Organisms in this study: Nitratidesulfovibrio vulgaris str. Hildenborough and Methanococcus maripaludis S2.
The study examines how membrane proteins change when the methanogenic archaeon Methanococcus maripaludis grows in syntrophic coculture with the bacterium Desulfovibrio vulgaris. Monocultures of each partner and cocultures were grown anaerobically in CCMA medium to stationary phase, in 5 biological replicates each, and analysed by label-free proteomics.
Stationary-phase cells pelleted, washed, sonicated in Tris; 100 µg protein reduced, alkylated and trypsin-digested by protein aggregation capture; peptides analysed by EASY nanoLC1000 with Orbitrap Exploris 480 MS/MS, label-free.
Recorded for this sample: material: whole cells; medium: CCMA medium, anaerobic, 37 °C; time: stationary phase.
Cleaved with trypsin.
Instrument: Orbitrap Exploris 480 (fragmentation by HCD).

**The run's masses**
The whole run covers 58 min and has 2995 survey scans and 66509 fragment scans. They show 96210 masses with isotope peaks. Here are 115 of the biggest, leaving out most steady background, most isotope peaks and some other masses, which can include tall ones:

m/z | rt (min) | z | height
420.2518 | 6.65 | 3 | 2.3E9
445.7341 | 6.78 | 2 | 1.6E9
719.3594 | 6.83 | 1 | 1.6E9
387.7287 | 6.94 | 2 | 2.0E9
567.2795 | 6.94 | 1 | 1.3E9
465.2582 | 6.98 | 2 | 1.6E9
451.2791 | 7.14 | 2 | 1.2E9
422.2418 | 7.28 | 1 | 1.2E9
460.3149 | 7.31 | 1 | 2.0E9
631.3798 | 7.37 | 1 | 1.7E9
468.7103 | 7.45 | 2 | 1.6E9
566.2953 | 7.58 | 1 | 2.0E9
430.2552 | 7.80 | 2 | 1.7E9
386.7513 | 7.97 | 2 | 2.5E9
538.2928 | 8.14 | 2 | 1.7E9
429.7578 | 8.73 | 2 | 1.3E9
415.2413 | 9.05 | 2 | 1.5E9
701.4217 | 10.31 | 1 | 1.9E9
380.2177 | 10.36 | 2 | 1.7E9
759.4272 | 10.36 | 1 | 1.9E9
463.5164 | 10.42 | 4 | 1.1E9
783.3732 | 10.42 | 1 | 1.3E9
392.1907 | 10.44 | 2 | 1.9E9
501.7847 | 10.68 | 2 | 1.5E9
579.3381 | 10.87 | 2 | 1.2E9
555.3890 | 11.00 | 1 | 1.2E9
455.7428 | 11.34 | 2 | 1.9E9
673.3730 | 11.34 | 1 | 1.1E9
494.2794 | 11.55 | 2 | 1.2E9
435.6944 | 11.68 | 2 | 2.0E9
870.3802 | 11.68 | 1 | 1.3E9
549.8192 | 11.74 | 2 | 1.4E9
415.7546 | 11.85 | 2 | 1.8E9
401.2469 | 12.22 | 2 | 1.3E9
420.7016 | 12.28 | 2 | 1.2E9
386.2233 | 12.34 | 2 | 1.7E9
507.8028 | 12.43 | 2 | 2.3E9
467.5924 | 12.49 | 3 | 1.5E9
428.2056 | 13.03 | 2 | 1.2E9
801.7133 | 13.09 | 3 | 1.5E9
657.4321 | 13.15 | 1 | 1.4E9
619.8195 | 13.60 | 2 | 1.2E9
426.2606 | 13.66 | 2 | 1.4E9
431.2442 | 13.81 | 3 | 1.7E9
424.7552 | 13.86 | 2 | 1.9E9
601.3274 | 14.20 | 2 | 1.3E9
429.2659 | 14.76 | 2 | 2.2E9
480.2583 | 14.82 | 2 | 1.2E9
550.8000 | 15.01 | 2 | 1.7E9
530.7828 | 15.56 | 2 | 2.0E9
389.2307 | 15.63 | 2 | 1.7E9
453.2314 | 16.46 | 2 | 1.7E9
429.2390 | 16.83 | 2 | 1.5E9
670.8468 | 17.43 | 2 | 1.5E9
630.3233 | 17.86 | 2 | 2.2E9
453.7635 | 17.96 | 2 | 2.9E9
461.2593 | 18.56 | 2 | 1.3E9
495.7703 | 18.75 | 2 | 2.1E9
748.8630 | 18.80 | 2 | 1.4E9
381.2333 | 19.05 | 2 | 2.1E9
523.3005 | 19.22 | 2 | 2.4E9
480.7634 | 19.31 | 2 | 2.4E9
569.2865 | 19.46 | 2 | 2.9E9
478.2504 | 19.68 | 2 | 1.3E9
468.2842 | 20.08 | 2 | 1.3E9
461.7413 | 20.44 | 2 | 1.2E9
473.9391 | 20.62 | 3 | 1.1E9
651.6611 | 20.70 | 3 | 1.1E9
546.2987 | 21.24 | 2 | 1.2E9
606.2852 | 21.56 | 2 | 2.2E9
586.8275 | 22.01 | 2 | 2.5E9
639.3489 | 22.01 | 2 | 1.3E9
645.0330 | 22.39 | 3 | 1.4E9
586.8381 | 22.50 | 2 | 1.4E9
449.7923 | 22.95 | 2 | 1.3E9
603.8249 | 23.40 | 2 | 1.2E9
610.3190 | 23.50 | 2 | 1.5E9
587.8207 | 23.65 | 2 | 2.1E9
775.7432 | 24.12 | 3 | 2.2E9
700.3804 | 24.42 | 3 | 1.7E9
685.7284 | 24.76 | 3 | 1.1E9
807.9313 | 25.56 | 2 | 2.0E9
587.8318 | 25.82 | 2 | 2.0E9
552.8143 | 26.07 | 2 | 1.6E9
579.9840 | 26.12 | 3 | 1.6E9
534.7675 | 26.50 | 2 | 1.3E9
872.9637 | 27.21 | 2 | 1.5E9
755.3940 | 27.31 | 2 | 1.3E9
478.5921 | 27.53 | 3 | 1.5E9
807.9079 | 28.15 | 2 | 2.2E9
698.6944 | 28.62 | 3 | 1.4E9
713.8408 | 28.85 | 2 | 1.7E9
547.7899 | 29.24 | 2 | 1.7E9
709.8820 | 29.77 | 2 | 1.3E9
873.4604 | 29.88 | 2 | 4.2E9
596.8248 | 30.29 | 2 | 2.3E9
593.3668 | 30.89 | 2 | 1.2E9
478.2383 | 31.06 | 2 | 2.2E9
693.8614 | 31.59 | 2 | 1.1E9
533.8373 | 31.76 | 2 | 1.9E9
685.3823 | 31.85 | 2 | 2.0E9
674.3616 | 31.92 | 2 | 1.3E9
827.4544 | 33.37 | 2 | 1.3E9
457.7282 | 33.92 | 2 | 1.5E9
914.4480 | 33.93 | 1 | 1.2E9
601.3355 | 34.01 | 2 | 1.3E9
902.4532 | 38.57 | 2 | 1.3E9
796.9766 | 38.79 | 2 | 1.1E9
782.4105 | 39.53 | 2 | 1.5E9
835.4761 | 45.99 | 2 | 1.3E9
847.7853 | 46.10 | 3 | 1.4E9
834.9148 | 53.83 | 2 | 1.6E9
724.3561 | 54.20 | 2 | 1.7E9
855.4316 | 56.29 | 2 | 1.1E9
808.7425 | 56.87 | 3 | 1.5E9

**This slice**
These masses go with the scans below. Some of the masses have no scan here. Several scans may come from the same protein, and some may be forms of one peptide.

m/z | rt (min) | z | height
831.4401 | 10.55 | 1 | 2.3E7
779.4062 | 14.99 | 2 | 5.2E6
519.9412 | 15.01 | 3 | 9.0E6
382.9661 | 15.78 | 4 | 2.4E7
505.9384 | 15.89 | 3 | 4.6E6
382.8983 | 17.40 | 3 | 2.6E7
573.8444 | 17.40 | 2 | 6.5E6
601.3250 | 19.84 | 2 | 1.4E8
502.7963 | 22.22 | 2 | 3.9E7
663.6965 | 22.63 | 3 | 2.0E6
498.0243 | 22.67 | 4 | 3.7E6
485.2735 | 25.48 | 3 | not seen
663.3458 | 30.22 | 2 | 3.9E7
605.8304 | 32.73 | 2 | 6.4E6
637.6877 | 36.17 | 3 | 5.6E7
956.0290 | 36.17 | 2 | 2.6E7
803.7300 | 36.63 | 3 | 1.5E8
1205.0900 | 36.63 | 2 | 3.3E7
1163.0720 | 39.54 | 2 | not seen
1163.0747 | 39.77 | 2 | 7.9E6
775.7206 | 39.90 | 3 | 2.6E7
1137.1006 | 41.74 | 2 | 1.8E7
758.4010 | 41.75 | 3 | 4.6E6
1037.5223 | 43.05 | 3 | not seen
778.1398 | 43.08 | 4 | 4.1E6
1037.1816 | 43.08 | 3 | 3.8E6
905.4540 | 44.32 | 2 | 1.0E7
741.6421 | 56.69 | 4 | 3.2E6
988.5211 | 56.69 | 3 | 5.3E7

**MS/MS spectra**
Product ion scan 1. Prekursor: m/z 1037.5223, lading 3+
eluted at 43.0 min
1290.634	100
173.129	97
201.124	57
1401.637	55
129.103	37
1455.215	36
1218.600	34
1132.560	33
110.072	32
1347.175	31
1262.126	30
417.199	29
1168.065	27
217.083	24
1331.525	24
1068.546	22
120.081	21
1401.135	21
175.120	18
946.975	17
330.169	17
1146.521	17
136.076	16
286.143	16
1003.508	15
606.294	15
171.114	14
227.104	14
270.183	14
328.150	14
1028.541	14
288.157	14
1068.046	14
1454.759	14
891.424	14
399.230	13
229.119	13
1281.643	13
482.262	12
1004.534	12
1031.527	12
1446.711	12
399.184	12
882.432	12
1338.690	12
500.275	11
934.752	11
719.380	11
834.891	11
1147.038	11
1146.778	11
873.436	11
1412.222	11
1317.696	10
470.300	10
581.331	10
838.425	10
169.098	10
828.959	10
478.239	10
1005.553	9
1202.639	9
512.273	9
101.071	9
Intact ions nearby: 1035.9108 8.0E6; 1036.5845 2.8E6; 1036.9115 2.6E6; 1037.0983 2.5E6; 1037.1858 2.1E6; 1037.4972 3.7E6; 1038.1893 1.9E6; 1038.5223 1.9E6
Leading candidate: TVSELGSTAEEIFAGYHDVQQKLGAEAMK via the M+1 peak, probability 99%
Protein: Glutamate synthase domain-containing protein (DVU_0671, Q72EA7, Nitratidesulfovibrio vulgaris)
Ions assigned:
101.071	immonium Q
110.072	immonium H
120.081	immonium F
129.103	y(1)-H2O
136.076	immonium Y
171.114	internal-LG
173.129	a(2)
201.124	b(2)
217.083	internal-SE
288.157	b(3)
330.169	internal-SEL
399.184	b(4)-H2O
417.199	b(4)
478.239	y(4)
512.273	b(5)-H2O
606.294	y(6)
719.380	y(7)
873.436	y(16) 2+
946.975	y(17) 2+
1003.508	y(18) 2+
1068.046	y(19) 2+
1068.546	y(19) 2+ 13C
1132.560	y(20) 2+
1168.065	y(21) 2+
1218.600	y(22) 2+
1262.126	y(23) 2+
1281.643	y(24)-H2O 2+
1290.634	y(24) 2+
1317.696	y(12)
1347.175	y(25) 2+
1446.711	y(27)-NH3 2+
1454.759	y(13)
1455.215	y(27) 2+

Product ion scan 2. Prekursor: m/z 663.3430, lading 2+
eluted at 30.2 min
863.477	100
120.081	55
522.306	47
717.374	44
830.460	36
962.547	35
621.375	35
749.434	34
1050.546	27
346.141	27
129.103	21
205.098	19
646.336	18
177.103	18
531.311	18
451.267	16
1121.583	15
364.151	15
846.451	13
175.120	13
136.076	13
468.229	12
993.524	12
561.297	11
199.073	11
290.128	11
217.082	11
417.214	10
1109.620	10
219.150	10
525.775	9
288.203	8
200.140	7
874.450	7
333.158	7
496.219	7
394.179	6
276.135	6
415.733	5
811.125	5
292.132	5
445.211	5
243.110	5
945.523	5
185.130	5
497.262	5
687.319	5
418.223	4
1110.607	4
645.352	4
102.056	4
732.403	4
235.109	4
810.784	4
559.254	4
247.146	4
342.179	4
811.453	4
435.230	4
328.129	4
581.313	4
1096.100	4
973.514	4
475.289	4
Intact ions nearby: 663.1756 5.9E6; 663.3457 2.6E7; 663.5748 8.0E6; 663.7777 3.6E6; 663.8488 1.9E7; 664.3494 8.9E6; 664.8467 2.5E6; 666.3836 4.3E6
Leading candidate: ESFVNQVAYLR, probability 90%
Protein: Glutamate synthase domain-containing protein (DVU_0671, Q72EA7, Nitratidesulfovibrio vulgaris)
Ions assigned:
102.056	a(1)
120.081	immonium F
136.076	immonium Y
175.120	y(1)
199.073	b(2)-H2O
217.082	b(2)
219.150	internal-FV-CO
235.109	internal-SF
243.110	internal-NQ
247.146	internal-FV
288.203	y(2)
342.179	internal-VNQ
346.141	b(3)-H2O
364.151	b(3)
445.211	b(4)-H2O
451.267	y(3)
522.306	y(4)
559.254	b(5)-H2O
621.375	y(5)
687.319	b(6)-H2O
732.403	y(6)-NH3
749.434	y(6)
846.451	y(7)-NH3
863.477	y(7)
945.523	y(8)-NH3
962.547	y(8)
1109.620	y(9)

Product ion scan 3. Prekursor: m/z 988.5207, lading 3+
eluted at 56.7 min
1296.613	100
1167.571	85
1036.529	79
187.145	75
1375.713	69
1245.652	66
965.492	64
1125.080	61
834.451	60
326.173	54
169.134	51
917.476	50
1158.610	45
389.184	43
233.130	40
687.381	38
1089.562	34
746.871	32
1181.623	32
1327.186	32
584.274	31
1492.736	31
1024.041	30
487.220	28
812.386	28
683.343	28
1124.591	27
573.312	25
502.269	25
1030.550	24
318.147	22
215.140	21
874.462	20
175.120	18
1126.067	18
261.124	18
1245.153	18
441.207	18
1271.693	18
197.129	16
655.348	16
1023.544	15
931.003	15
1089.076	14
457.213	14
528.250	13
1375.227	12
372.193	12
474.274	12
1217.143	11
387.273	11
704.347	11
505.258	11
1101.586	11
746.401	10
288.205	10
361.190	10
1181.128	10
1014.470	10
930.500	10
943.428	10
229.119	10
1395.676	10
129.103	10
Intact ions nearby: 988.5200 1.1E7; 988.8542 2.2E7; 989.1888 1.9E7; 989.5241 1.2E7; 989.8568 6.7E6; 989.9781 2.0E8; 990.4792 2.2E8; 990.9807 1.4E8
Leading candidate: TLPYGAIAMWTMLDKLGAGVQQLMAGAR, probability 99%
Protein: Glutamate synthase domain-containing protein (DVU_0671, Q72EA7, Nitratidesulfovibrio vulgaris)
Ions assigned:
175.120	y(1)
187.145	a(2)
197.129	b(2)-H2O
215.140	b(2)
318.147	internal-PYG
389.184	internal-PYGA
502.269	internal-PYGAI
505.258	y(5)
746.401	y(7)
874.462	y(8)
930.500	y(18) 2+
931.003	y(18) 2+ 13C
1023.544	y(19) 2+
1024.041	y(19) 2+ 13C
1030.550	y(10)
1101.586	y(11)
1124.591	y(21) 2+
1158.610	y(12)
1181.128	y(22) 2+
1245.153	y(24) 2+
1271.693	y(13)
1375.227	y(26) 2+

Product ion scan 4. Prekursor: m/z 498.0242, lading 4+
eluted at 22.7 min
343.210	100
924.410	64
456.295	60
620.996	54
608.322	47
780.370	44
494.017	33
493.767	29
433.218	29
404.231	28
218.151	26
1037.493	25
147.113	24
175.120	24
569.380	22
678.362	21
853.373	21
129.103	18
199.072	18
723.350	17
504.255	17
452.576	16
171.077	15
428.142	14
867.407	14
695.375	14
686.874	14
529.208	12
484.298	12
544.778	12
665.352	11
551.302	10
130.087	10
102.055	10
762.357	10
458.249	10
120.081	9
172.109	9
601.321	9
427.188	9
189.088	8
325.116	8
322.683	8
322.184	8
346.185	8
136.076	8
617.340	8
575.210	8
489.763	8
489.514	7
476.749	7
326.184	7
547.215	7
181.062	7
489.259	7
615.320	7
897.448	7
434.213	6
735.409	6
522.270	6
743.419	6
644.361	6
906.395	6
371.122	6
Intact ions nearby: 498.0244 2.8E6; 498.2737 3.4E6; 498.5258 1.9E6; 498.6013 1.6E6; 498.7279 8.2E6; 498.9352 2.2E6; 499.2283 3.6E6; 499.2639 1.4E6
Leading candidate: KFRLDQIAREDIASGNR, probability 99%
Protein: Glutamate synthase domain-containing protein (DVU_0671, Q72EA7, Nitratidesulfovibrio vulgaris)
Ions assigned:
102.055	immonium E
120.081	immonium F
175.120	y(1)
322.184	b(5)-NH3 2+
346.185	y(3)
433.218	y(4)
458.249	b(11) 3+
493.767	precursor-NH3 4+
494.017	precursor-NH3 4+ 13C
504.255	y(5)
544.778	y(10) 2+
601.321	y(11) 2+
617.340	y(6)
620.996	y(16) 3+
665.352	y(12) 2+
678.362	b(11)-NH3 2+
686.874	b(11) 2+
743.419	b(12) 2+
Apparently also in the isolation window: ESGDGFWAK [z=2] - y(1) 147.113, y(2) 218.151, y(3) 404.231, y(4) 551.302, y(5) 608.322, y(6) 723.350, y(7) 780.370, y(8) 867.407

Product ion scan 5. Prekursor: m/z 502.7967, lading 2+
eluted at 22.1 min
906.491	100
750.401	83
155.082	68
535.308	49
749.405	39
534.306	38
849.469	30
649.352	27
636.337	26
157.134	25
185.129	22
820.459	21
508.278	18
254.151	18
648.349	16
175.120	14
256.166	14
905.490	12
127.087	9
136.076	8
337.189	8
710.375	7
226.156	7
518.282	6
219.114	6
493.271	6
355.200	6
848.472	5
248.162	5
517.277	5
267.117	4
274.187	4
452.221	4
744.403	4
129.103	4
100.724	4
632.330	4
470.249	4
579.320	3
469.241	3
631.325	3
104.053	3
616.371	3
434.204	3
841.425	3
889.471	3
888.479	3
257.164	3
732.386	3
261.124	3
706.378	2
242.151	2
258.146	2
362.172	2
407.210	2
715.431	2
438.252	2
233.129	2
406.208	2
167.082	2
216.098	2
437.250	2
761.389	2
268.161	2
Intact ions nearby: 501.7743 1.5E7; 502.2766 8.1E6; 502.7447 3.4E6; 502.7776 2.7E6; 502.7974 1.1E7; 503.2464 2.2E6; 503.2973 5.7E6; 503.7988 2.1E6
Leading candidate: ALALGAPYTK, probability 99%
Protein: Glutamate synthase domain-containing protein (DVU_0671, Q72EA7, Nitratidesulfovibrio vulgaris)
Ions assigned:
129.103	y(1)-H2O
136.076	immonium Y
157.134	a(2)
185.129	b(2)
242.151	internal-ALG
248.162	y(2)
256.166	b(3)
362.172	internal-PYT
508.278	y(4)
579.320	y(5)
636.337	y(6)
820.459	y(8)

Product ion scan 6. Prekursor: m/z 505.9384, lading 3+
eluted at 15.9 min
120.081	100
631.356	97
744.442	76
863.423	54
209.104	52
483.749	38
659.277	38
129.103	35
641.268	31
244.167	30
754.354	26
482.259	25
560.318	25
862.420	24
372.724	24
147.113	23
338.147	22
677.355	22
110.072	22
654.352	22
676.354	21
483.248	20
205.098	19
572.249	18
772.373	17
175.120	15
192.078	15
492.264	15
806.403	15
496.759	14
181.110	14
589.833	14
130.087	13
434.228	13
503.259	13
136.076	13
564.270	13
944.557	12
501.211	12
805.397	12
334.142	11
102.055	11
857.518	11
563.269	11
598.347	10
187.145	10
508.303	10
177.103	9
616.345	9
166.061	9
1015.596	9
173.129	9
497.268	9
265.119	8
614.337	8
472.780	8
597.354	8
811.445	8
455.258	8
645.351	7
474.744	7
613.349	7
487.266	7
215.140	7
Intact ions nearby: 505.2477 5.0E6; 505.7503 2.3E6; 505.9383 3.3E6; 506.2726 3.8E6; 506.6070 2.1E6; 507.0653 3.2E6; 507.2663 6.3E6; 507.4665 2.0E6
Leading candidate: AHEYASILAARGEK, probability 99%
Protein: Glutamate synthase domain-containing protein (DVU_0671, Q72EA7, Nitratidesulfovibrio vulgaris)
Ions assigned:
102.055	immonium E
110.072	immonium H
129.103	y(1)-H2O
130.087	y(1)-NH3
136.076	immonium Y
147.113	y(1)
181.110	a(2)
209.104	b(2)
338.147	b(3)
372.724	y(7) 2+
434.228	b(8)-H2O 2+
472.780	y(9) 2+
482.259	y(13) 3+
501.211	b(4)
508.303	y(10) 2+
560.318	y(5)
572.249	b(5)
589.833	y(11) 2+
613.349	y(6)-H2O
631.356	y(6)
641.268	b(6)-H2O
645.351	y(12)-H2O 2+
654.352	y(12) 2+
659.277	b(6)
744.442	y(7)
754.354	b(7)-H2O
772.373	b(7)
857.518	y(8)
944.557	y(9)
1015.596	y(10)
Apparently also in the isolation window: FGELESAEK [z=2] - b(2) 205.098, b(3) 334.142, y(5) 563.269, y(6) 676.354, y(7) 805.397, y(8) 862.420

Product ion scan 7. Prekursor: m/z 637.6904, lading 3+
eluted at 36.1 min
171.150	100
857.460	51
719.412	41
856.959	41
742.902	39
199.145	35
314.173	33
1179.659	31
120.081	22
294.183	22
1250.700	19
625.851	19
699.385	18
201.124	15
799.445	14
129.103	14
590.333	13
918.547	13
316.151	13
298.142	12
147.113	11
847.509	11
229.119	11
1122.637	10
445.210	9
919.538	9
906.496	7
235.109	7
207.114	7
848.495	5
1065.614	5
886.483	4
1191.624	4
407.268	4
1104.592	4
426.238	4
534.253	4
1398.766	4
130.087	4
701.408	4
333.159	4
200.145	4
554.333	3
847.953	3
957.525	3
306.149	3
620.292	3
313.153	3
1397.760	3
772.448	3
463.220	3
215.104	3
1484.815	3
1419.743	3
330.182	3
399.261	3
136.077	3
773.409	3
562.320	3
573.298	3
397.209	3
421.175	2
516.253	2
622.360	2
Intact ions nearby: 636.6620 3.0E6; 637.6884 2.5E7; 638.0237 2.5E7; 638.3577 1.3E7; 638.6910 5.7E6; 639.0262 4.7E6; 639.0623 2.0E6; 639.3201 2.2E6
Leading candidate: VVDLSFAGGFAKPSQIFK, probability 99%
Protein: Glutamate synthase domain-containing protein (DVU_0671, Q72EA7, Nitratidesulfovibrio vulgaris)
Ions assigned:
120.081	immonium F
129.103	y(1)-H2O
130.087	y(1)-NH3
147.113	y(1)
171.150	a(2)
199.145	b(2)
201.124	internal-LS
207.114	internal-SF-CO
215.104	internal-VD
229.119	internal-DL
235.109	internal-SF
294.183	y(2)
298.142	internal-DLS-H2O
306.149	internal-SFA
313.153	internal-PSQ
314.173	b(3)
316.151	internal-DLS
333.159	internal-FAGG
407.268	y(3)
426.238	internal-PSQI
463.220	internal-DLSF
590.333	y(11) 2+
622.360	y(5)
625.851	y(12) 2+
699.385	y(13) 2+
701.408	y(6)-H2O
719.412	y(6)
742.902	y(14) 2+
799.445	y(15) 2+
847.509	y(7)
847.953	y(16)-H2O 2+
856.959	y(16) 2+
857.460	y(16) 2+ 13C
906.496	y(17) 2+
918.547	y(8)
1065.614	y(9)
1122.637	y(10)
1179.659	y(11)
1250.700	y(12)
1397.760	y(13)
1398.766	y(13) 13C

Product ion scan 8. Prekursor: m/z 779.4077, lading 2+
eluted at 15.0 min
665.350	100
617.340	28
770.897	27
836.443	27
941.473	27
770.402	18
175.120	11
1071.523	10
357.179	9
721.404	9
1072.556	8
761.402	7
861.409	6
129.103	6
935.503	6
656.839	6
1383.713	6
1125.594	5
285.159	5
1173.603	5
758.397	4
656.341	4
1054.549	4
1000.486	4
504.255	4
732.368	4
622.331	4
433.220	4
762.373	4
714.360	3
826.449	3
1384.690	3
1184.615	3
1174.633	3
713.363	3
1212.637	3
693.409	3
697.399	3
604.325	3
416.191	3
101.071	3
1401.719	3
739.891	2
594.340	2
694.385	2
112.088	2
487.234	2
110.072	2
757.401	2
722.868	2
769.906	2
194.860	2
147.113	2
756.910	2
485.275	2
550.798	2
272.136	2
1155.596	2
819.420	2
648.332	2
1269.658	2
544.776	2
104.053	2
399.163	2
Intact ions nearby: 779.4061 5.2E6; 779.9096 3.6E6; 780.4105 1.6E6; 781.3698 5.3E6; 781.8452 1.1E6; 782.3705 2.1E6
Compared with scan 4, this peptide measures about 431.27 Da lighter. Shared peaks include that scan's y(1), y(4), y(5), y(6), y(10) 2+ and y(12) 2+.
Leading candidate: LDQIAREDIASGNR, probability 99%
Protein: Glutamate synthase domain-containing protein (DVU_0671, Q72EA7, Nitratidesulfovibrio vulgaris)
Ions assigned:
101.071	immonium Q
112.088	immonium R-NH3
175.120	y(1)
272.136	y(2)-NH3
357.179	b(3)
416.191	y(4)-NH3
433.220	y(4)
487.234	y(5)-NH3
504.255	y(5)
544.776	y(10) 2+
617.340	y(6)
656.341	y(12)-H2O 2+
656.839	y(12)-NH3 2+
665.350	y(12) 2+
697.399	b(6)
714.360	y(7)-H2O
722.868	y(13) 2+
732.368	y(7)
770.402	precursor-H2O 2+
770.897	precursor-NH3 2+
826.449	b(7)
861.409	y(8)
941.473	b(8)
1000.486	y(9)-NH3
1054.549	b(9)
1071.523	y(10)-NH3
1125.594	b(10)
1184.615	y(11)-NH3
1212.637	b(11)
1269.658	b(12)
1383.713	b(13)

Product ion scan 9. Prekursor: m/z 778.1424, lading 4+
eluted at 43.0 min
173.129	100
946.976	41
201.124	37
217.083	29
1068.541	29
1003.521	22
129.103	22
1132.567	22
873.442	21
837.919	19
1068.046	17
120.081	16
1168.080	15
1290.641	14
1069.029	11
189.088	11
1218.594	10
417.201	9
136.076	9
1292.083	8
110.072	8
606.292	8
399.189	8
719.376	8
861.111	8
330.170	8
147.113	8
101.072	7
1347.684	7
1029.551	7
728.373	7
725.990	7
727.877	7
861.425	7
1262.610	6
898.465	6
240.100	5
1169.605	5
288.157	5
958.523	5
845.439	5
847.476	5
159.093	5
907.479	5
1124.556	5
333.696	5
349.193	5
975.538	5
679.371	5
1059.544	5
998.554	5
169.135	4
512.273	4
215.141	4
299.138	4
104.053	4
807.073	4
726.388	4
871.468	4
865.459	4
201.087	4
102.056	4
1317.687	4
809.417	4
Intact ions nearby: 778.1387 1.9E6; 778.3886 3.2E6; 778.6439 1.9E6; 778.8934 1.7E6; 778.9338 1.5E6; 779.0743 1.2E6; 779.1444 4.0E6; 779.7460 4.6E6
Leading candidate: TVSELGSTAEEIFAGYHDVQQKLGAEAMK, probability 99%
Protein: Glutamate synthase domain-containing protein (DVU_0671, Q72EA7, Nitratidesulfovibrio vulgaris)
Ions assigned:
101.072	immonium Q
102.056	immonium E
104.053	immonium M
110.072	immonium H
120.081	immonium F
129.103	y(1)-H2O
136.076	immonium Y
147.113	y(1)
173.129	a(2)
189.088	internal-ST
201.087	internal-AE
201.124	b(2)
217.083	internal-SE
288.157	b(3)
330.170	internal-SEL
349.193	y(3)
399.189	b(4)-H2O
417.201	b(4)
512.273	b(5)-H2O
606.292	y(6)
719.376	y(7)
727.877	y(13) 2+
728.373	y(13) 2+ 13C
809.417	y(14) 2+
837.919	y(15) 2+
847.476	y(8)
873.442	y(16) 2+
898.465	y(25) 3+
946.976	y(17) 2+
958.523	y(9)-NH3
975.538	y(9)
1003.521	y(18) 2+
1059.544	y(19)-NH3 2+
1068.046	y(19) 2+
1068.541	y(19) 2+ 13C
1132.567	y(20) 2+
1168.080	y(21) 2+
1218.594	y(22) 2+
1290.641	y(24) 2+
1317.687	y(12)

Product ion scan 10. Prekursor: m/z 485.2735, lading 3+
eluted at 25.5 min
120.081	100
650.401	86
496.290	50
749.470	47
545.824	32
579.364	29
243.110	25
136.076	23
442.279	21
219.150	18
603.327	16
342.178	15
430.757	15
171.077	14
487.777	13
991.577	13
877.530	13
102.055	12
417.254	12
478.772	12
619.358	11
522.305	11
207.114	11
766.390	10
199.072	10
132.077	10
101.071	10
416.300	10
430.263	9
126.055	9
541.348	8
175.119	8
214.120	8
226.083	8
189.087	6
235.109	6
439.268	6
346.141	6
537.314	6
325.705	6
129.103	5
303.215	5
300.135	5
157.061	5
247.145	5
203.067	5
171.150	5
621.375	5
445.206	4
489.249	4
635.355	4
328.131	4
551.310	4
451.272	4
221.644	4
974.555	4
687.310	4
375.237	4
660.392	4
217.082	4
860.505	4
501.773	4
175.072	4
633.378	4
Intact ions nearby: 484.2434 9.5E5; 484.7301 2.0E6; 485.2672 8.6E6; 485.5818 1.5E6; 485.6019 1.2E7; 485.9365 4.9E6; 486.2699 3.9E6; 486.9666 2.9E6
Leading candidate: ESFVNQVAYLRK, probability 90%
Protein: Glutamate synthase domain-containing protein (DVU_0671, Q72EA7, Nitratidesulfovibrio vulgaris)
Ions assigned:
101.071	immonium Q
102.055	a(1)
120.081	immonium F
129.103	y(1)-H2O
136.076	immonium Y
189.087	a(2)
199.072	b(2)-H2O
207.114	internal-SF-CO
214.120	internal-VN
217.082	b(2)
219.150	internal-FV-CO
235.109	internal-SF
243.110	internal-NQ
247.145	internal-FV
303.215	y(2)
325.705	y(5) 2+
342.178	internal-VNQ
346.141	b(3)-H2O
375.237	y(6) 2+
416.300	y(3)
430.757	y(7)-NH3 2+
439.268	y(7) 2+
445.206	b(4)-H2O
487.777	y(8)-NH3 2+
489.249	internal-FVNQ
496.290	y(8) 2+
537.314	y(9)-NH3 2+
545.824	y(9) 2+
579.364	y(4)
619.358	y(10) 2+
633.378	y(5)-NH3
650.401	y(5)
687.310	b(6)-H2O
749.470	y(6)
860.505	y(7)-NH3
877.530	y(7)
991.577	y(8)

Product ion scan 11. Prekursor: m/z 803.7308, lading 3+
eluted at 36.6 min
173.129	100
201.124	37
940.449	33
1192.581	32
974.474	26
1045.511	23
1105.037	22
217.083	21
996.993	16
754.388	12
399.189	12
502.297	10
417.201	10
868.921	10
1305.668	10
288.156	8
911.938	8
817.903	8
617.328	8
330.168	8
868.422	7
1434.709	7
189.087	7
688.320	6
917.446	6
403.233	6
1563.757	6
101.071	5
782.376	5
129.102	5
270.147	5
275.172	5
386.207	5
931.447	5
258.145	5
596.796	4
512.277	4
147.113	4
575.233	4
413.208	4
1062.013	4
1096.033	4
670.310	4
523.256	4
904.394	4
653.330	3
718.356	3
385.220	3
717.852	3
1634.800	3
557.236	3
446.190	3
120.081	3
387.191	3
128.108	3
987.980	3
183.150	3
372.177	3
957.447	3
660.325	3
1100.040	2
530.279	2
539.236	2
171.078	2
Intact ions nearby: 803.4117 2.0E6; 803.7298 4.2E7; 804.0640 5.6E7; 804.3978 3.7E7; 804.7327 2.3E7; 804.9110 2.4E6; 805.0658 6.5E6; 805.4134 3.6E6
Compared with scan 9, the neutral mass is about 700.37 Da lighter. Recurring here: scan 9's b(2), b(3), b(4) and y(1). Moved by the same mass, divided by the ion's charge: scan 9's y(9) to 275.172 (y(2) here), y(12) to 617.328 (y(5) here), y(16) 2+ to 523.256 (y(9) 2+ here), y(17) 2+ to 596.796 (y(10) 2+ here), y(18) 2+ to 653.330 (y(11) 2+ here).
Leading candidate: TVSELGSTAEEIFAGYHDVQQK, probability 99%
Protein: Glutamate synthase domain-containing protein (DVU_0671, Q72EA7, Nitratidesulfovibrio vulgaris)
Ions assigned:
101.071	immonium Q
120.081	immonium F
129.102	y(1)-H2O
147.113	y(1)
171.078	internal-ST-H2O
173.129	a(2)
189.087	internal-ST
201.124	b(2)
217.083	internal-SE
258.145	y(2)-NH3
270.147	b(3)-H2O
275.172	y(2)
288.156	b(3)
330.168	internal-SEL
372.177	internal-EEI
385.220	y(3)-H2O
386.207	y(3)-NH3
387.191	internal-SELG
399.189	b(4)-H2O
403.233	y(3)
417.201	b(4)
502.297	y(4)
512.277	b(5)-H2O
523.256	y(9) 2+
530.279	b(5)
596.796	y(10) 2+
617.328	y(5)
653.330	y(11) 2+
717.852	y(12) 2+
718.356	y(12) 2+ 13C
754.388	y(6)
782.376	y(13) 2+
817.903	y(14) 2+
868.422	y(15) 2+
868.921	y(15) 2+ 13C
911.938	y(16) 2+
917.446	y(7)
931.447	y(17)-H2O 2+
940.449	y(17) 2+
957.447	b(10)-H2O
974.474	y(8)
987.980	y(18)-H2O 2+
996.993	y(18) 2+
1045.511	y(9)
1096.033	y(20)-H2O 2+
1105.037	y(20) 2+
1192.581	y(10)
1305.668	y(11)
1434.709	y(12)
1563.757	y(13)
1634.800	y(14)

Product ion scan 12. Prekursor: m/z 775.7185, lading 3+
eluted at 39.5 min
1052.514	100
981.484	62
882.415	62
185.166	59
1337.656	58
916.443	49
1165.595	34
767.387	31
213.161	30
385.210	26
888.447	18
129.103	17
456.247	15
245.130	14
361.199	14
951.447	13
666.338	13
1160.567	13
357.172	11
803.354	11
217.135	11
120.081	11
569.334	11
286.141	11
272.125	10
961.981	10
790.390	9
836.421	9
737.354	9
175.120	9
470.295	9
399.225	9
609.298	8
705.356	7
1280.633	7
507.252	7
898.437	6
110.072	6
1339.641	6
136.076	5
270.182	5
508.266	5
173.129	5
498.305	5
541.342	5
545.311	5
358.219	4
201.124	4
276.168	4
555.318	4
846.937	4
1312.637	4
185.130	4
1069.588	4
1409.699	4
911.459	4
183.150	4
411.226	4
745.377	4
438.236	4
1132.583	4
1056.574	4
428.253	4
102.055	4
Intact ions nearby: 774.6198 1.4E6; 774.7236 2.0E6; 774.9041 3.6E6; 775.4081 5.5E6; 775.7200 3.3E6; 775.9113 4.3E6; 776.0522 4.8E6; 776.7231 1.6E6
Leading candidate: ETERETGIPFITDVQDEFAK, probability 90%
Protein: Glutamate synthase domain-containing protein (DVU_0671, Q72EA7, Nitratidesulfovibrio vulgaris)
Ions assigned:
102.055	a(1)
120.081	immonium F
129.103	y(1)-H2O
201.124	y(2)-NH3
507.252	b(9) 2+
609.298	y(5)
705.356	y(12) 2+
737.354	y(6)
745.377	b(13) 2+
803.354	b(7)
836.421	y(7)
888.447	a(8)
898.437	b(8)-H2O
916.443	b(8)
951.447	y(8)
1052.514	y(9)
1160.567	b(10)
1165.595	y(10)
1312.637	y(11)
1409.699	y(12)
Apparently also in the isolation window: LVGDLAVDTGTWFR [z=2] - y(1) 175.120, b(2) 213.161, b(3) 270.182, b(4) 385.210, y(3) 508.266, b(6) 569.334, y(5) 666.338, y(6) 767.387, y(7) 882.415, y(8) 981.484, y(11) 1280.633, y(12) 1337.656

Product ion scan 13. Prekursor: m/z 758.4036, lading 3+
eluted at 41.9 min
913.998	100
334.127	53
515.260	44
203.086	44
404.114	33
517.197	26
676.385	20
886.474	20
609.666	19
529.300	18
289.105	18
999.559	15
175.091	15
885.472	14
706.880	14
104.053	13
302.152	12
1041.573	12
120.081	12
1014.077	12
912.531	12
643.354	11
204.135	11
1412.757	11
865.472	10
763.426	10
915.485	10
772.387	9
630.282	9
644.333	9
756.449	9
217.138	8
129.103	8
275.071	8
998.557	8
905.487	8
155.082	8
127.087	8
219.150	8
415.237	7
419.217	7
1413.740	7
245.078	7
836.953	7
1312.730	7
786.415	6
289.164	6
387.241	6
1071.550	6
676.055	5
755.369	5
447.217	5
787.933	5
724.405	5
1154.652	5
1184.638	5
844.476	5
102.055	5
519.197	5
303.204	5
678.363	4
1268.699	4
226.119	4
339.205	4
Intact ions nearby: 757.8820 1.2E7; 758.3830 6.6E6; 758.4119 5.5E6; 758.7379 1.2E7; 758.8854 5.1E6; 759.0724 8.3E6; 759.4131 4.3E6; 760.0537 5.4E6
Leading candidate: AMMIPGFLGSNIEGVLKPENR, probability 99%
Protein: Glutamate synthase domain-containing protein (DVU_0671, Q72EA7, Nitratidesulfovibrio vulgaris)
Ions assigned:
102.055	immonium E
104.053	immonium M
120.081	immonium F
127.087	internal-PG-CO
155.082	internal-PG
175.091	a(2)
203.086	b(2)
289.164	y(2)
302.152	internal-PGF
334.127	b(3)
415.237	internal-IPGF
419.217	a(4)
447.217	b(4)
515.260	y(4)
643.354	y(5)
678.363	y(12) 2+
706.880	y(13) 2+
763.426	y(14) 2+
836.953	y(15) 2+
865.472	y(16) 2+
905.487	y(17)-NH3 2+
912.531	y(8)
913.998	y(17) 2+
1041.573	y(9)
1154.652	y(10)
1268.699	y(11)
1412.757	y(13)

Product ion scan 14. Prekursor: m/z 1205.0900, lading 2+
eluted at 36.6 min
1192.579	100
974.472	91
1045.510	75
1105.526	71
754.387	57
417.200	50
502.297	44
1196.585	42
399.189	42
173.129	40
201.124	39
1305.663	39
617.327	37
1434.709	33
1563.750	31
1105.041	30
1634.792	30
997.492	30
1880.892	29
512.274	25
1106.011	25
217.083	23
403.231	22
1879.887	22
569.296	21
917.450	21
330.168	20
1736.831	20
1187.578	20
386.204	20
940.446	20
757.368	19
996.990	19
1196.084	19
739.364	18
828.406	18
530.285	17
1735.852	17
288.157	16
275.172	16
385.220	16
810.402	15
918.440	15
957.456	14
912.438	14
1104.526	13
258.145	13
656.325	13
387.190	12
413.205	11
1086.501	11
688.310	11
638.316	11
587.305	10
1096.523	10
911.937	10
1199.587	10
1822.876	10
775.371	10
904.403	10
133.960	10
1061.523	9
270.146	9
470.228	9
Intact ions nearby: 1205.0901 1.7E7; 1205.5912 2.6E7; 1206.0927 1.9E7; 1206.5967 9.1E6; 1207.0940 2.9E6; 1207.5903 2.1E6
Same neutral mass as scan 11, in a different charge state and at about the same time. The peaks in common include that scan's y(10), y(11), y(12), y(13), y(14), y(16) 2+, y(17) 2+ and y(18) 2+.
Leading candidate: TVSELGSTAEEIFAGYHDVQQK, probability 99%
Protein: Glutamate synthase domain-containing protein (DVU_0671, Q72EA7, Nitratidesulfovibrio vulgaris)
Ions assigned:
173.129	a(2)
201.124	b(2)
217.083	internal-SE
258.145	y(2)-NH3
270.146	b(3)-H2O
275.172	y(2)
288.157	b(3)
330.168	internal-SEL
385.220	y(3)-H2O
386.204	y(3)-NH3
387.190	internal-SELG
399.189	b(4)-H2O
403.231	y(3)
417.200	b(4)
502.297	y(4)
512.274	b(5)-H2O
530.285	b(5)
569.296	b(6)-H2O
587.305	b(6)
617.327	y(5)
656.325	b(7)-H2O
754.387	y(6)
757.368	b(8)-H2O
828.406	b(9)-H2O
911.937	y(16) 2+
912.438	y(16) 2+ 13C
917.450	y(7)
940.446	y(17) 2+
957.456	b(10)-H2O
974.472	y(8)
996.990	y(18) 2+
997.492	y(18) 2+ 13C
1045.510	y(9)
1086.501	b(11)-H2O
1096.523	y(20)-NH3 2+
1192.579	y(10)
1196.084	precursor-H2O 2+
1196.585	precursor-H2O 2+ 13C
1199.587	b(12)-H2O
1305.663	y(11)
1434.709	y(12)
1563.750	y(13)
1634.792	y(14)
1822.876	y(16)
1879.887	y(17)
1880.892	y(17) 13C

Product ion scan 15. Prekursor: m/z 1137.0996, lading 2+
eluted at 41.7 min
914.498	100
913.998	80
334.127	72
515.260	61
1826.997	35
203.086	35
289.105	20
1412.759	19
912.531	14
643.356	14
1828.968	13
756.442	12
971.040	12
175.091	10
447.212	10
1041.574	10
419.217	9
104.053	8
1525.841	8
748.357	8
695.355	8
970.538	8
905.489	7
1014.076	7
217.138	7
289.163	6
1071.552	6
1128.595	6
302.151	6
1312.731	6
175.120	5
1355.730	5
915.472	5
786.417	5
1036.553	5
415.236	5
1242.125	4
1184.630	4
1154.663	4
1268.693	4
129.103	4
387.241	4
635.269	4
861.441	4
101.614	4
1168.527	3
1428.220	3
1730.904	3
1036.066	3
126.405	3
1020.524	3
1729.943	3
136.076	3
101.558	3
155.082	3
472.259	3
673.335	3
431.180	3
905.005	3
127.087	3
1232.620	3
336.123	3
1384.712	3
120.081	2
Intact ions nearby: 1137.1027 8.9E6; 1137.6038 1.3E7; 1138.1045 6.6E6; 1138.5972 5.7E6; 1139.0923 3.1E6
Same neutral mass as scan 13, in a different charge state and at about the same time. Recurring here: that scan's y(4), y(5), y(8), y(9), y(10), y(11), y(13) and y(17) 2+.
Leading candidate: AMMIPGFLGSNIEGVLKPENR, probability 99%
Protein: Glutamate synthase domain-containing protein (DVU_0671, Q72EA7, Nitratidesulfovibrio vulgaris)
Ions assigned:
104.053	immonium M
120.081	immonium F
127.087	internal-PG-CO
155.082	internal-PG
175.091	a(2)
175.120	y(1)
203.086	b(2)
289.163	y(2)
302.151	internal-PGF
334.127	b(3)
415.236	internal-IPGF
419.217	a(4)
447.212	b(4)
472.259	internal-PGFLG
515.260	y(4)
643.356	y(5)
748.357	b(7)
756.442	y(6)
861.441	b(8)
905.489	y(17)-NH3 2+
912.531	y(8)
913.998	y(17) 2+
914.498	y(17) 2+ 13C
970.538	y(18) 2+
971.040	y(18) 2+ 13C
1036.066	y(19) 2+
1041.574	y(9)
1128.595	precursor-NH3 2+
1154.663	y(10)
1232.620	b(12)
1268.693	y(11)
1355.730	y(12)
1412.759	y(13)
1525.841	y(14)
1729.943	y(16)
1826.997	y(17)

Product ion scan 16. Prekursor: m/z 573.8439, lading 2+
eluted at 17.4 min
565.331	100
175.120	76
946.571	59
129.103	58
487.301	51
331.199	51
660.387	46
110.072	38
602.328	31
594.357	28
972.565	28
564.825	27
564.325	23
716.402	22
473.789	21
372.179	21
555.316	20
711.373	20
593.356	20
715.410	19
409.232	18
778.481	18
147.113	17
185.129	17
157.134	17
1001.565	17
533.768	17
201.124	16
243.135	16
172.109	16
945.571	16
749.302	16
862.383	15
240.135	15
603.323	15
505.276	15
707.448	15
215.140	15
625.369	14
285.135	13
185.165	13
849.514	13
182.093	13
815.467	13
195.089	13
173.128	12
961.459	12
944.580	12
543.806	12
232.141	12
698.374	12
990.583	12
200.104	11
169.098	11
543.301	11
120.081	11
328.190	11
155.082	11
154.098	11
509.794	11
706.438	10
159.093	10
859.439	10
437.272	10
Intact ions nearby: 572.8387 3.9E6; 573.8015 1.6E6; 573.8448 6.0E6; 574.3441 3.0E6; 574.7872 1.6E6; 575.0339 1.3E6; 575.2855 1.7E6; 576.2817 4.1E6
Leading candidate: KFRLDQIAR, probability 99%
Protein: Glutamate synthase domain-containing protein (DVU_0671, Q72EA7, Nitratidesulfovibrio vulgaris)
Ions assigned:
120.081	immonium F
175.120	y(1)
487.301	y(4)
509.794	y(8) 2+
565.331	precursor-NH3 2+
602.328	y(5)
660.387	b(5)
715.410	y(6)
972.565	b(8)
1001.565	y(8)-NH3

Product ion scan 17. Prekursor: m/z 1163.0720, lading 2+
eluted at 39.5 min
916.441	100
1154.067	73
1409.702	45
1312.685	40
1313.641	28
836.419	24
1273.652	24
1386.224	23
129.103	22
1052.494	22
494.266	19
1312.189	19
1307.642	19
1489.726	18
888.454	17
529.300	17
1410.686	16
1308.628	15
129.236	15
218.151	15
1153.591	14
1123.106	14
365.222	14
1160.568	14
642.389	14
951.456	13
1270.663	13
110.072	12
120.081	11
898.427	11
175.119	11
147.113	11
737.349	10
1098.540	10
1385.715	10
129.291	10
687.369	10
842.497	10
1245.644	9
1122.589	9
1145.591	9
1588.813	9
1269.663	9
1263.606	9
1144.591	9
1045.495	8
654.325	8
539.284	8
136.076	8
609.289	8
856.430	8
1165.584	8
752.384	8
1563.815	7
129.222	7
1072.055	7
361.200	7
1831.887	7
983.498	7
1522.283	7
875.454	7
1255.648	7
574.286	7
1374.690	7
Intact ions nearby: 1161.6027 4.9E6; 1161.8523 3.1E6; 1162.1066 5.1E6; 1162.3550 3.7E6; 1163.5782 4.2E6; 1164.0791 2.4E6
The same neutral mass as scan 12, in a different charge state and at about the same time. Shared peaks include that scan's b(10), y(5), y(6), y(7), y(8), y(9), y(10) and y(12).
Leading candidate: ETERETGIPFITDVQDEFAK, probability 99%
Protein: Glutamate synthase domain-containing protein (DVU_0671, Q72EA7, Nitratidesulfovibrio vulgaris)
Ions assigned:
120.081	immonium F
129.103	y(1)-H2O
147.113	y(1)
218.151	y(2)
365.222	y(3)
494.266	y(4)
574.286	y(10)-H2O 2+
609.289	y(5)
737.349	y(6)
836.419	y(7)
898.427	b(8)-H2O
916.441	b(8)
951.456	y(8)
983.498	y(17) 2+
1045.495	b(18)-H2O 2+
1052.494	y(9)
1098.540	y(19) 2+
1154.067	precursor-H2O 2+
1160.568	b(10)
1165.584	y(10)
1255.648	b(11)-H2O
1273.652	b(11)
1374.690	b(12)
1409.702	y(12)
1489.726	b(13)
1588.813	b(14)
1831.887	b(16)

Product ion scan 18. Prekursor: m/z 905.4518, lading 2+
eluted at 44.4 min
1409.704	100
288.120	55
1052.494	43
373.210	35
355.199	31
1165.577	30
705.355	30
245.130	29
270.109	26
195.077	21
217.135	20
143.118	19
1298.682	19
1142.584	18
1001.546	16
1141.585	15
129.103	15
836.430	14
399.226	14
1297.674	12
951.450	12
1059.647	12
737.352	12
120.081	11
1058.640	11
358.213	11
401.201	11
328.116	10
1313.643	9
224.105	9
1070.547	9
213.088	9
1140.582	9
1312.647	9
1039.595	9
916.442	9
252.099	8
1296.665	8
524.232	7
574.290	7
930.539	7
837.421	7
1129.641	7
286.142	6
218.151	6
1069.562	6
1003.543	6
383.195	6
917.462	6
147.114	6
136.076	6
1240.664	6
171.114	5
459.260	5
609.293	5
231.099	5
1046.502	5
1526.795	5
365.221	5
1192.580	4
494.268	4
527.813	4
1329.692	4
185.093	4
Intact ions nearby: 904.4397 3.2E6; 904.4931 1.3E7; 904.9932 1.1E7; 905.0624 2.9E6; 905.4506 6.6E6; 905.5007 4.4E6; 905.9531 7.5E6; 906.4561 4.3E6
Compared with scan 17, the neutral mass is about 515.24 Da lighter. The peaks in common include that scan's y(4), y(5), y(6), y(7), y(8), y(9), y(10) and y(12). Moved by the same mass: that scan's b(8) to 401.201 (b(4) here).
Leading candidate: ETGIPFITDVQDEFAK, probability 99%
Protein: Glutamate synthase domain-containing protein (DVU_0671, Q72EA7, Nitratidesulfovibrio vulgaris)
Ions assigned:
120.081	immonium F
129.103	y(1)-H2O
143.118	internal-GI-CO
147.114	y(1)
171.114	internal-GI
213.088	b(2)-H2O
217.135	internal-PF-CO
218.151	y(2)
231.099	b(2)
245.130	internal-PF
270.109	b(3)-H2O
288.120	b(3)
358.213	internal-IPF
365.221	y(3)
373.210	a(4)
383.195	b(4)-H2O
401.201	b(4)
459.260	internal-PFIT
494.268	y(4)
574.290	y(10)-H2O 2+
609.293	y(5)
705.355	y(12) 2+
737.352	y(6)
836.430	y(7)
951.450	y(8)
1052.494	y(9)
1165.577	y(10)
1312.647	y(11)
1313.643	y(11) 13C
1409.704	y(12)

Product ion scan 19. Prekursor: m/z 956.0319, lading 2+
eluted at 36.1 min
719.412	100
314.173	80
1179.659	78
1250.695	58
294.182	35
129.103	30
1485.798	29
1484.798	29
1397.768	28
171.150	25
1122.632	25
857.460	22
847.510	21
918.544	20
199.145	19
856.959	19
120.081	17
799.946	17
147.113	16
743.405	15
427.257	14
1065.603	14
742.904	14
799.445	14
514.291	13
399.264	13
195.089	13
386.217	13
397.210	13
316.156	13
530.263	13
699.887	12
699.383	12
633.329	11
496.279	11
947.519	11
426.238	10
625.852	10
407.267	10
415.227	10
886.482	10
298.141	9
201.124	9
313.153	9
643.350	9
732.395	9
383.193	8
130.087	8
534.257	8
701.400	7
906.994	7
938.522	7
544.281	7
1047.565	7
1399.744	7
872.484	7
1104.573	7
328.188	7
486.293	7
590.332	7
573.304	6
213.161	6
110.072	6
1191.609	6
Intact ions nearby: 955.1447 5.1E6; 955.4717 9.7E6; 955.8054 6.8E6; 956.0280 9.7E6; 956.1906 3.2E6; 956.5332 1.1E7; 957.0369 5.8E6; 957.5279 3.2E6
Same neutral mass as scan 7, in a different charge state and at about the same time. Shared peaks include that scan's y(11) 2+, y(12), y(12) 2+, y(13), y(13) 2+, y(14) 2+, y(15) 2+ and y(16) 2+.
Leading candidate: VVDLSFAGGFAKPSQIFK, probability 99%
Protein: Glutamate synthase domain-containing protein (DVU_0671, Q72EA7, Nitratidesulfovibrio vulgaris)
Ions assigned:
120.081	immonium F
129.103	y(1)-H2O
130.087	y(1)-NH3
147.113	y(1)
171.150	a(2)
199.145	b(2)
201.124	internal-LS
294.182	y(2)
313.153	internal-PSQ
314.173	b(3)
328.188	internal-VDL
399.264	a(4)
407.267	y(3)
426.238	internal-PSQI
427.257	b(4)
486.293	a(5)
496.279	b(5)-H2O
514.291	b(5)
573.304	internal-PSQIF
590.332	y(11) 2+
625.852	y(12) 2+
643.350	b(6)-H2O
699.383	y(13) 2+
699.887	y(13) 2+ 13C
701.400	y(6)-H2O
719.412	y(6)
732.395	b(7)
742.904	y(14) 2+
743.405	y(14) 2+ 13C
799.445	y(15) 2+
799.946	y(15) 2+ 13C
847.510	y(7)
856.959	y(16) 2+
857.460	y(16) 2+ 13C
918.544	y(8)
947.519	precursor-NH3 2+
1122.632	y(10)
1179.659	y(11)
1250.695	y(12)
1397.768	y(13)
1484.798	y(14)
1485.798	y(14) 13C

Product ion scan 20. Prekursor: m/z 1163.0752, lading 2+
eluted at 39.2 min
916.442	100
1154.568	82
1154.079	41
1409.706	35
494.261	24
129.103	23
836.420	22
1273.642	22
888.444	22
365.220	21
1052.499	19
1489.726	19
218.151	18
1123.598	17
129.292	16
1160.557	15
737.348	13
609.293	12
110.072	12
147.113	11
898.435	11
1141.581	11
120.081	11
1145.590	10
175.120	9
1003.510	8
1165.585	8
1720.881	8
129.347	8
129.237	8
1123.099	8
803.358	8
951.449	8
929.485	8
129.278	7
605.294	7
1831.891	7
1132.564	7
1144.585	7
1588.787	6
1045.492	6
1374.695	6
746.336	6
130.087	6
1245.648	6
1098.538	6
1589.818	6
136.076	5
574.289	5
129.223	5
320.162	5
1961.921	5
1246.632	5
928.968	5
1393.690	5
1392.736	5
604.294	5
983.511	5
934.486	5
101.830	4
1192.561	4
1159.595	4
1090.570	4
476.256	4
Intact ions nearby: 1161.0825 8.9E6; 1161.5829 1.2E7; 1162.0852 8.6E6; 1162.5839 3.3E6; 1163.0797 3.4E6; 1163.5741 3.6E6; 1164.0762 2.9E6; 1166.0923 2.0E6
Same neutral mass as scan 12, in a different charge state and at about the same time. Shared peaks include scan 12's b(10), y(5), y(6), y(7), y(8), y(9), y(10) and y(12).
Leading candidate: ETERETGIPFITDVQDEFAK, probability 99%
Protein: Glutamate synthase domain-containing protein (DVU_0671, Q72EA7, Nitratidesulfovibrio vulgaris)
Ions assigned:
120.081	immonium F
129.103	y(1)-H2O
130.087	y(1)-NH3
147.113	y(1)
218.151	y(2)
365.220	y(3)
476.256	y(4)-H2O
494.261	y(4)
574.289	y(10)-H2O 2+
609.293	y(5)
737.348	y(6)
746.336	b(6)
803.358	b(7)
836.420	y(7)
888.444	a(8)
898.435	b(8)-H2O
916.442	b(8)
951.449	y(8)
983.511	y(17) 2+
1045.492	b(18)-H2O 2+
1052.499	y(9)
1098.538	y(19) 2+
1132.564	a(10)
1154.079	precursor-H2O 2+
1154.568	precursor-NH3 2+
1160.557	b(10)
1165.585	y(10)
1245.648	a(11)
1273.642	b(11)
1374.695	b(12)
1409.706	y(12)
1489.726	b(13)
1588.787	b(14)
1831.891	b(16)

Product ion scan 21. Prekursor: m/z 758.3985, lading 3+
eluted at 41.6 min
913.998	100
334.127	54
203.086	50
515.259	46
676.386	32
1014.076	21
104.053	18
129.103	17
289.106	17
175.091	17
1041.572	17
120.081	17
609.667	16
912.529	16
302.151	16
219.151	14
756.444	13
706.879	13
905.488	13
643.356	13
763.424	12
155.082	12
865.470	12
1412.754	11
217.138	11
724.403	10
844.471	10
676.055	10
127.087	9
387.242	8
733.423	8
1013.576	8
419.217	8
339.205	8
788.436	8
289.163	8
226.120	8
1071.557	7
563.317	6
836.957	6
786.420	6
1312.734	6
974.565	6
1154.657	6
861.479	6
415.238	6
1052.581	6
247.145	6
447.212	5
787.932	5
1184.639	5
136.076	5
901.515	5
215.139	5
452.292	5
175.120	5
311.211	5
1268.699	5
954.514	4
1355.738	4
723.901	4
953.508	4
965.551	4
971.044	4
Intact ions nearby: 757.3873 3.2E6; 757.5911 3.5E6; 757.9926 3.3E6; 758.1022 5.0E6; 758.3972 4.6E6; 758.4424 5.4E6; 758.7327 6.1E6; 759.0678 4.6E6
Same neutral mass as scan 15, in a different charge state and at about the same time. Shared peaks include that scan's y(6), y(8), y(9), y(10), y(11), y(12), y(13) and y(17) 2+.
Leading candidate: AMMIPGFLGSNIEGVLKPENR, probability 99%
Protein: Glutamate synthase domain-containing protein (DVU_0671, Q72EA7, Nitratidesulfovibrio vulgaris)
Ions assigned:
104.053	immonium M
120.081	immonium F
127.087	internal-PG-CO
155.082	internal-PG
175.091	a(2)
175.120	y(1)
203.086	b(2)
289.163	y(2)
302.151	internal-PGF
334.127	b(3)
415.238	internal-IPGF
419.217	a(4)
447.212	b(4)
515.259	y(4)
643.356	y(5)
706.879	y(13) 2+
756.444	y(6)
763.424	y(14) 2+
836.957	y(15) 2+
865.470	y(16) 2+
905.488	y(17)-NH3 2+
912.529	y(8)
913.998	y(17) 2+
1041.572	y(9)
1154.657	y(10)
1268.699	y(11)
1355.738	y(12)
1412.754	y(13)
Apparently also in the isolation window: VFPGALLQASSGAVLQAVSKNSK [z=3] - b(2) 247.145, y(5) 563.317, y(7) 733.423, y(8) 861.479, y(9) 974.565

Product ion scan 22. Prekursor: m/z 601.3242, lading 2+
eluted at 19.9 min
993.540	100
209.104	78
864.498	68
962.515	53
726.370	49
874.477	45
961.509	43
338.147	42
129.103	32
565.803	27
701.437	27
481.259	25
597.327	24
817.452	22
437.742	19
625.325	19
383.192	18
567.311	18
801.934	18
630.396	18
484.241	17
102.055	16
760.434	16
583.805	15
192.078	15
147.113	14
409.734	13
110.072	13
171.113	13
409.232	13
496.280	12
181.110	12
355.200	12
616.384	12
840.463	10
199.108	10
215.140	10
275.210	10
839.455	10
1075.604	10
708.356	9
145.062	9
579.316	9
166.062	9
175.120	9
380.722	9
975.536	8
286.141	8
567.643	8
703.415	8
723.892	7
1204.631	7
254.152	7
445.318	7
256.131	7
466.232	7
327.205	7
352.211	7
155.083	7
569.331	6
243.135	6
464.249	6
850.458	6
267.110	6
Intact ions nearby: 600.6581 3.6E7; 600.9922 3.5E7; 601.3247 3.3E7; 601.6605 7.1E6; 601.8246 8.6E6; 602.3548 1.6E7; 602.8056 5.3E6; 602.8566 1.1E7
Against scan 6, this peptide measures about 314.16 Da lighter. Recurring here: scan 6's b(2) and b(3). Moved by the same mass: that scan's y(9) to 630.396 (y(6) here), y(10) to 701.437 (y(7) here).
Leading candidate: AHEYASILAAR, probability 99%
Protein: Glutamate synthase domain-containing protein (DVU_0671, Q72EA7, Nitratidesulfovibrio vulgaris)
Ions assigned:
102.055	immonium E
110.072	immonium H
175.120	y(1)
181.110	a(2)
209.104	b(2)
338.147	b(3)
565.803	y(10) 2+
630.396	y(6)
701.437	y(7)
864.498	y(8)
975.536	y(9)-H2O
993.540	y(9)

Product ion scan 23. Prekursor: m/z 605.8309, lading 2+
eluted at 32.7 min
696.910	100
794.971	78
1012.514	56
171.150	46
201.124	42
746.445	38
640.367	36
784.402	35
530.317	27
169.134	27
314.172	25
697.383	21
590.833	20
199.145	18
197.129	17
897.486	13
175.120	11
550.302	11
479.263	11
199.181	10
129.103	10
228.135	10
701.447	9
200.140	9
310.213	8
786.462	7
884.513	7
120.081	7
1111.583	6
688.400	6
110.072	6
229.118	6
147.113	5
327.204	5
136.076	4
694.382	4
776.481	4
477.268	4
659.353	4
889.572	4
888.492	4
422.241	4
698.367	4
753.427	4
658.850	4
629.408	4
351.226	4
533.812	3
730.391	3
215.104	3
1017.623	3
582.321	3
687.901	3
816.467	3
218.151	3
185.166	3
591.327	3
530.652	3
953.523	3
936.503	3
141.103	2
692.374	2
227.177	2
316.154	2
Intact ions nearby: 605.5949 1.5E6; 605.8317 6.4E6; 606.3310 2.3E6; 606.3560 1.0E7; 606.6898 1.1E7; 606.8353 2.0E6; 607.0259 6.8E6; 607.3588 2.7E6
Against scan 19, this peptide measures about 700.40 Da lighter. Shared peaks include that scan's b(2), b(3) and y(1). Shifted by that mass: scan 19's y(10) to 422.241 (y(4) here), y(11) to 479.263 (y(5) here), y(12) to 550.302 (y(6) here), y(14) to 784.402 (y(8) here).
Leading candidate: VVDLSFAGGFAK, probability 99%
Protein: Glutamate synthase domain-containing protein (DVU_0671, Q72EA7, Nitratidesulfovibrio vulgaris)
Ions assigned:
120.081	immonium F
129.103	y(1)-H2O
147.113	y(1)
171.150	a(2)
199.145	b(2)
200.140	y(2)-H2O
201.124	y(2)-NH3
218.151	y(2)
314.172	b(3)
316.154	internal-DLS
422.241	y(4)
479.263	y(5)
550.302	y(6)
784.402	y(8)
897.486	y(9)
1012.514	y(10)
1111.583	y(11)

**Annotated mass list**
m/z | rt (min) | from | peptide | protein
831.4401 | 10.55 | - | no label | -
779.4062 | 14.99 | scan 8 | LDQIAREDIASGNR | Glutamate synthase domain-containing protein (Q72EA7)
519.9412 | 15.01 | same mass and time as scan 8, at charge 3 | LDQIAREDIASGNR | Glutamate synthase domain-containing protein (Q72EA7)
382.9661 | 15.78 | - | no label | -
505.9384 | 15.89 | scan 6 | AHEYASILAARGEK | Glutamate synthase domain-containing protein (Q72EA7)
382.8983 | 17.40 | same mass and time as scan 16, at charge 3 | KFRLDQIAR | Glutamate synthase domain-containing protein (Q72EA7)
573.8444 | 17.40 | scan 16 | KFRLDQIAR | Glutamate synthase domain-containing protein (Q72EA7)
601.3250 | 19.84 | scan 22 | AHEYASILAAR | Glutamate synthase domain-containing protein (Q72EA7)
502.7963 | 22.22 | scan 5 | ALALGAPYTK | Glutamate synthase domain-containing protein (Q72EA7)
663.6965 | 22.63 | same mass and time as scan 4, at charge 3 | KFRLDQIAREDIASGNR | Glutamate synthase domain-containing protein (Q72EA7)
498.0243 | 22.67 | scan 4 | KFRLDQIAREDIASGNR | Glutamate synthase domain-containing protein (Q72EA7)
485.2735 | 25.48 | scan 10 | ESFVNQVAYLRK | Glutamate synthase domain-containing protein (Q72EA7)
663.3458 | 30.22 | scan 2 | ESFVNQVAYLR | Glutamate synthase domain-containing protein (Q72EA7)
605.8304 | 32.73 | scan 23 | VVDLSFAGGFAK | Glutamate synthase domain-containing protein (Q72EA7)
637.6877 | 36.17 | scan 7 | VVDLSFAGGFAKPSQIFK | Glutamate synthase domain-containing protein (Q72EA7)
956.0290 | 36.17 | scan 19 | VVDLSFAGGFAKPSQIFK | Glutamate synthase domain-containing protein (Q72EA7)
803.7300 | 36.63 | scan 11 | TVSELGSTAEEIFAGYHDVQQK | Glutamate synthase domain-containing protein (Q72EA7)
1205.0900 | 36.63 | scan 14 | TVSELGSTAEEIFAGYHDVQQK | Glutamate synthase domain-containing protein (Q72EA7)
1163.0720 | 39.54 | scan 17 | ETERETGIPFITDVQDEFAK | Glutamate synthase domain-containing protein (Q72EA7)
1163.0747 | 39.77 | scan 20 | ETERETGIPFITDVQDEFAK | Glutamate synthase domain-containing protein (Q72EA7)
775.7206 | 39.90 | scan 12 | ETERETGIPFITDVQDEFAK | Glutamate synthase domain-containing protein (Q72EA7)
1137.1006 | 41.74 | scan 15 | AMMIPGFLGSNIEGVLKPENR | Glutamate synthase domain-containing protein (Q72EA7)
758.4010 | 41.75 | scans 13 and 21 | AMMIPGFLGSNIEGVLKPENR | Glutamate synthase domain-containing protein (Q72EA7)
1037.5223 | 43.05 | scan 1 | TVSELGSTAEEIFAGYHDVQQKLGAEAMK via the M+1 peak | Glutamate synthase domain-containing protein (Q72EA7)
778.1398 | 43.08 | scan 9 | TVSELGSTAEEIFAGYHDVQQKLGAEAMK | Glutamate synthase domain-containing protein (Q72EA7)
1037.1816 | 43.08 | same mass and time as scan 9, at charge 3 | TVSELGSTAEEIFAGYHDVQQKLGAEAMK | Glutamate synthase domain-containing protein (Q72EA7)
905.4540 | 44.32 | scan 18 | ETGIPFITDVQDEFAK | Glutamate synthase domain-containing protein (Q72EA7)
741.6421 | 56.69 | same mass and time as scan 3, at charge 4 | TLPYGAIAMWTMLDKLGAGVQQLMAGAR | Glutamate synthase domain-containing protein (Q72EA7)
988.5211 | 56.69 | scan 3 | TLPYGAIAMWTMLDKLGAGVQQLMAGAR | Glutamate synthase domain-containing protein (Q72EA7)

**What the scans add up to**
- Scans 1, 2, 3, 4, 5, 6, 7, 8, 9, 10, 11, 12, 13, 14, 15, 16, 17, 18, 19, 20, 21, 22 and 23: 16 peptides of Glutamate synthase domain-containing protein (DVU_0671, Q72EA7, Nitratidesulfovibrio vulgaris). These scans cover residues 291-302, 366-407, 414-434 and 447-540 of its 545 residues.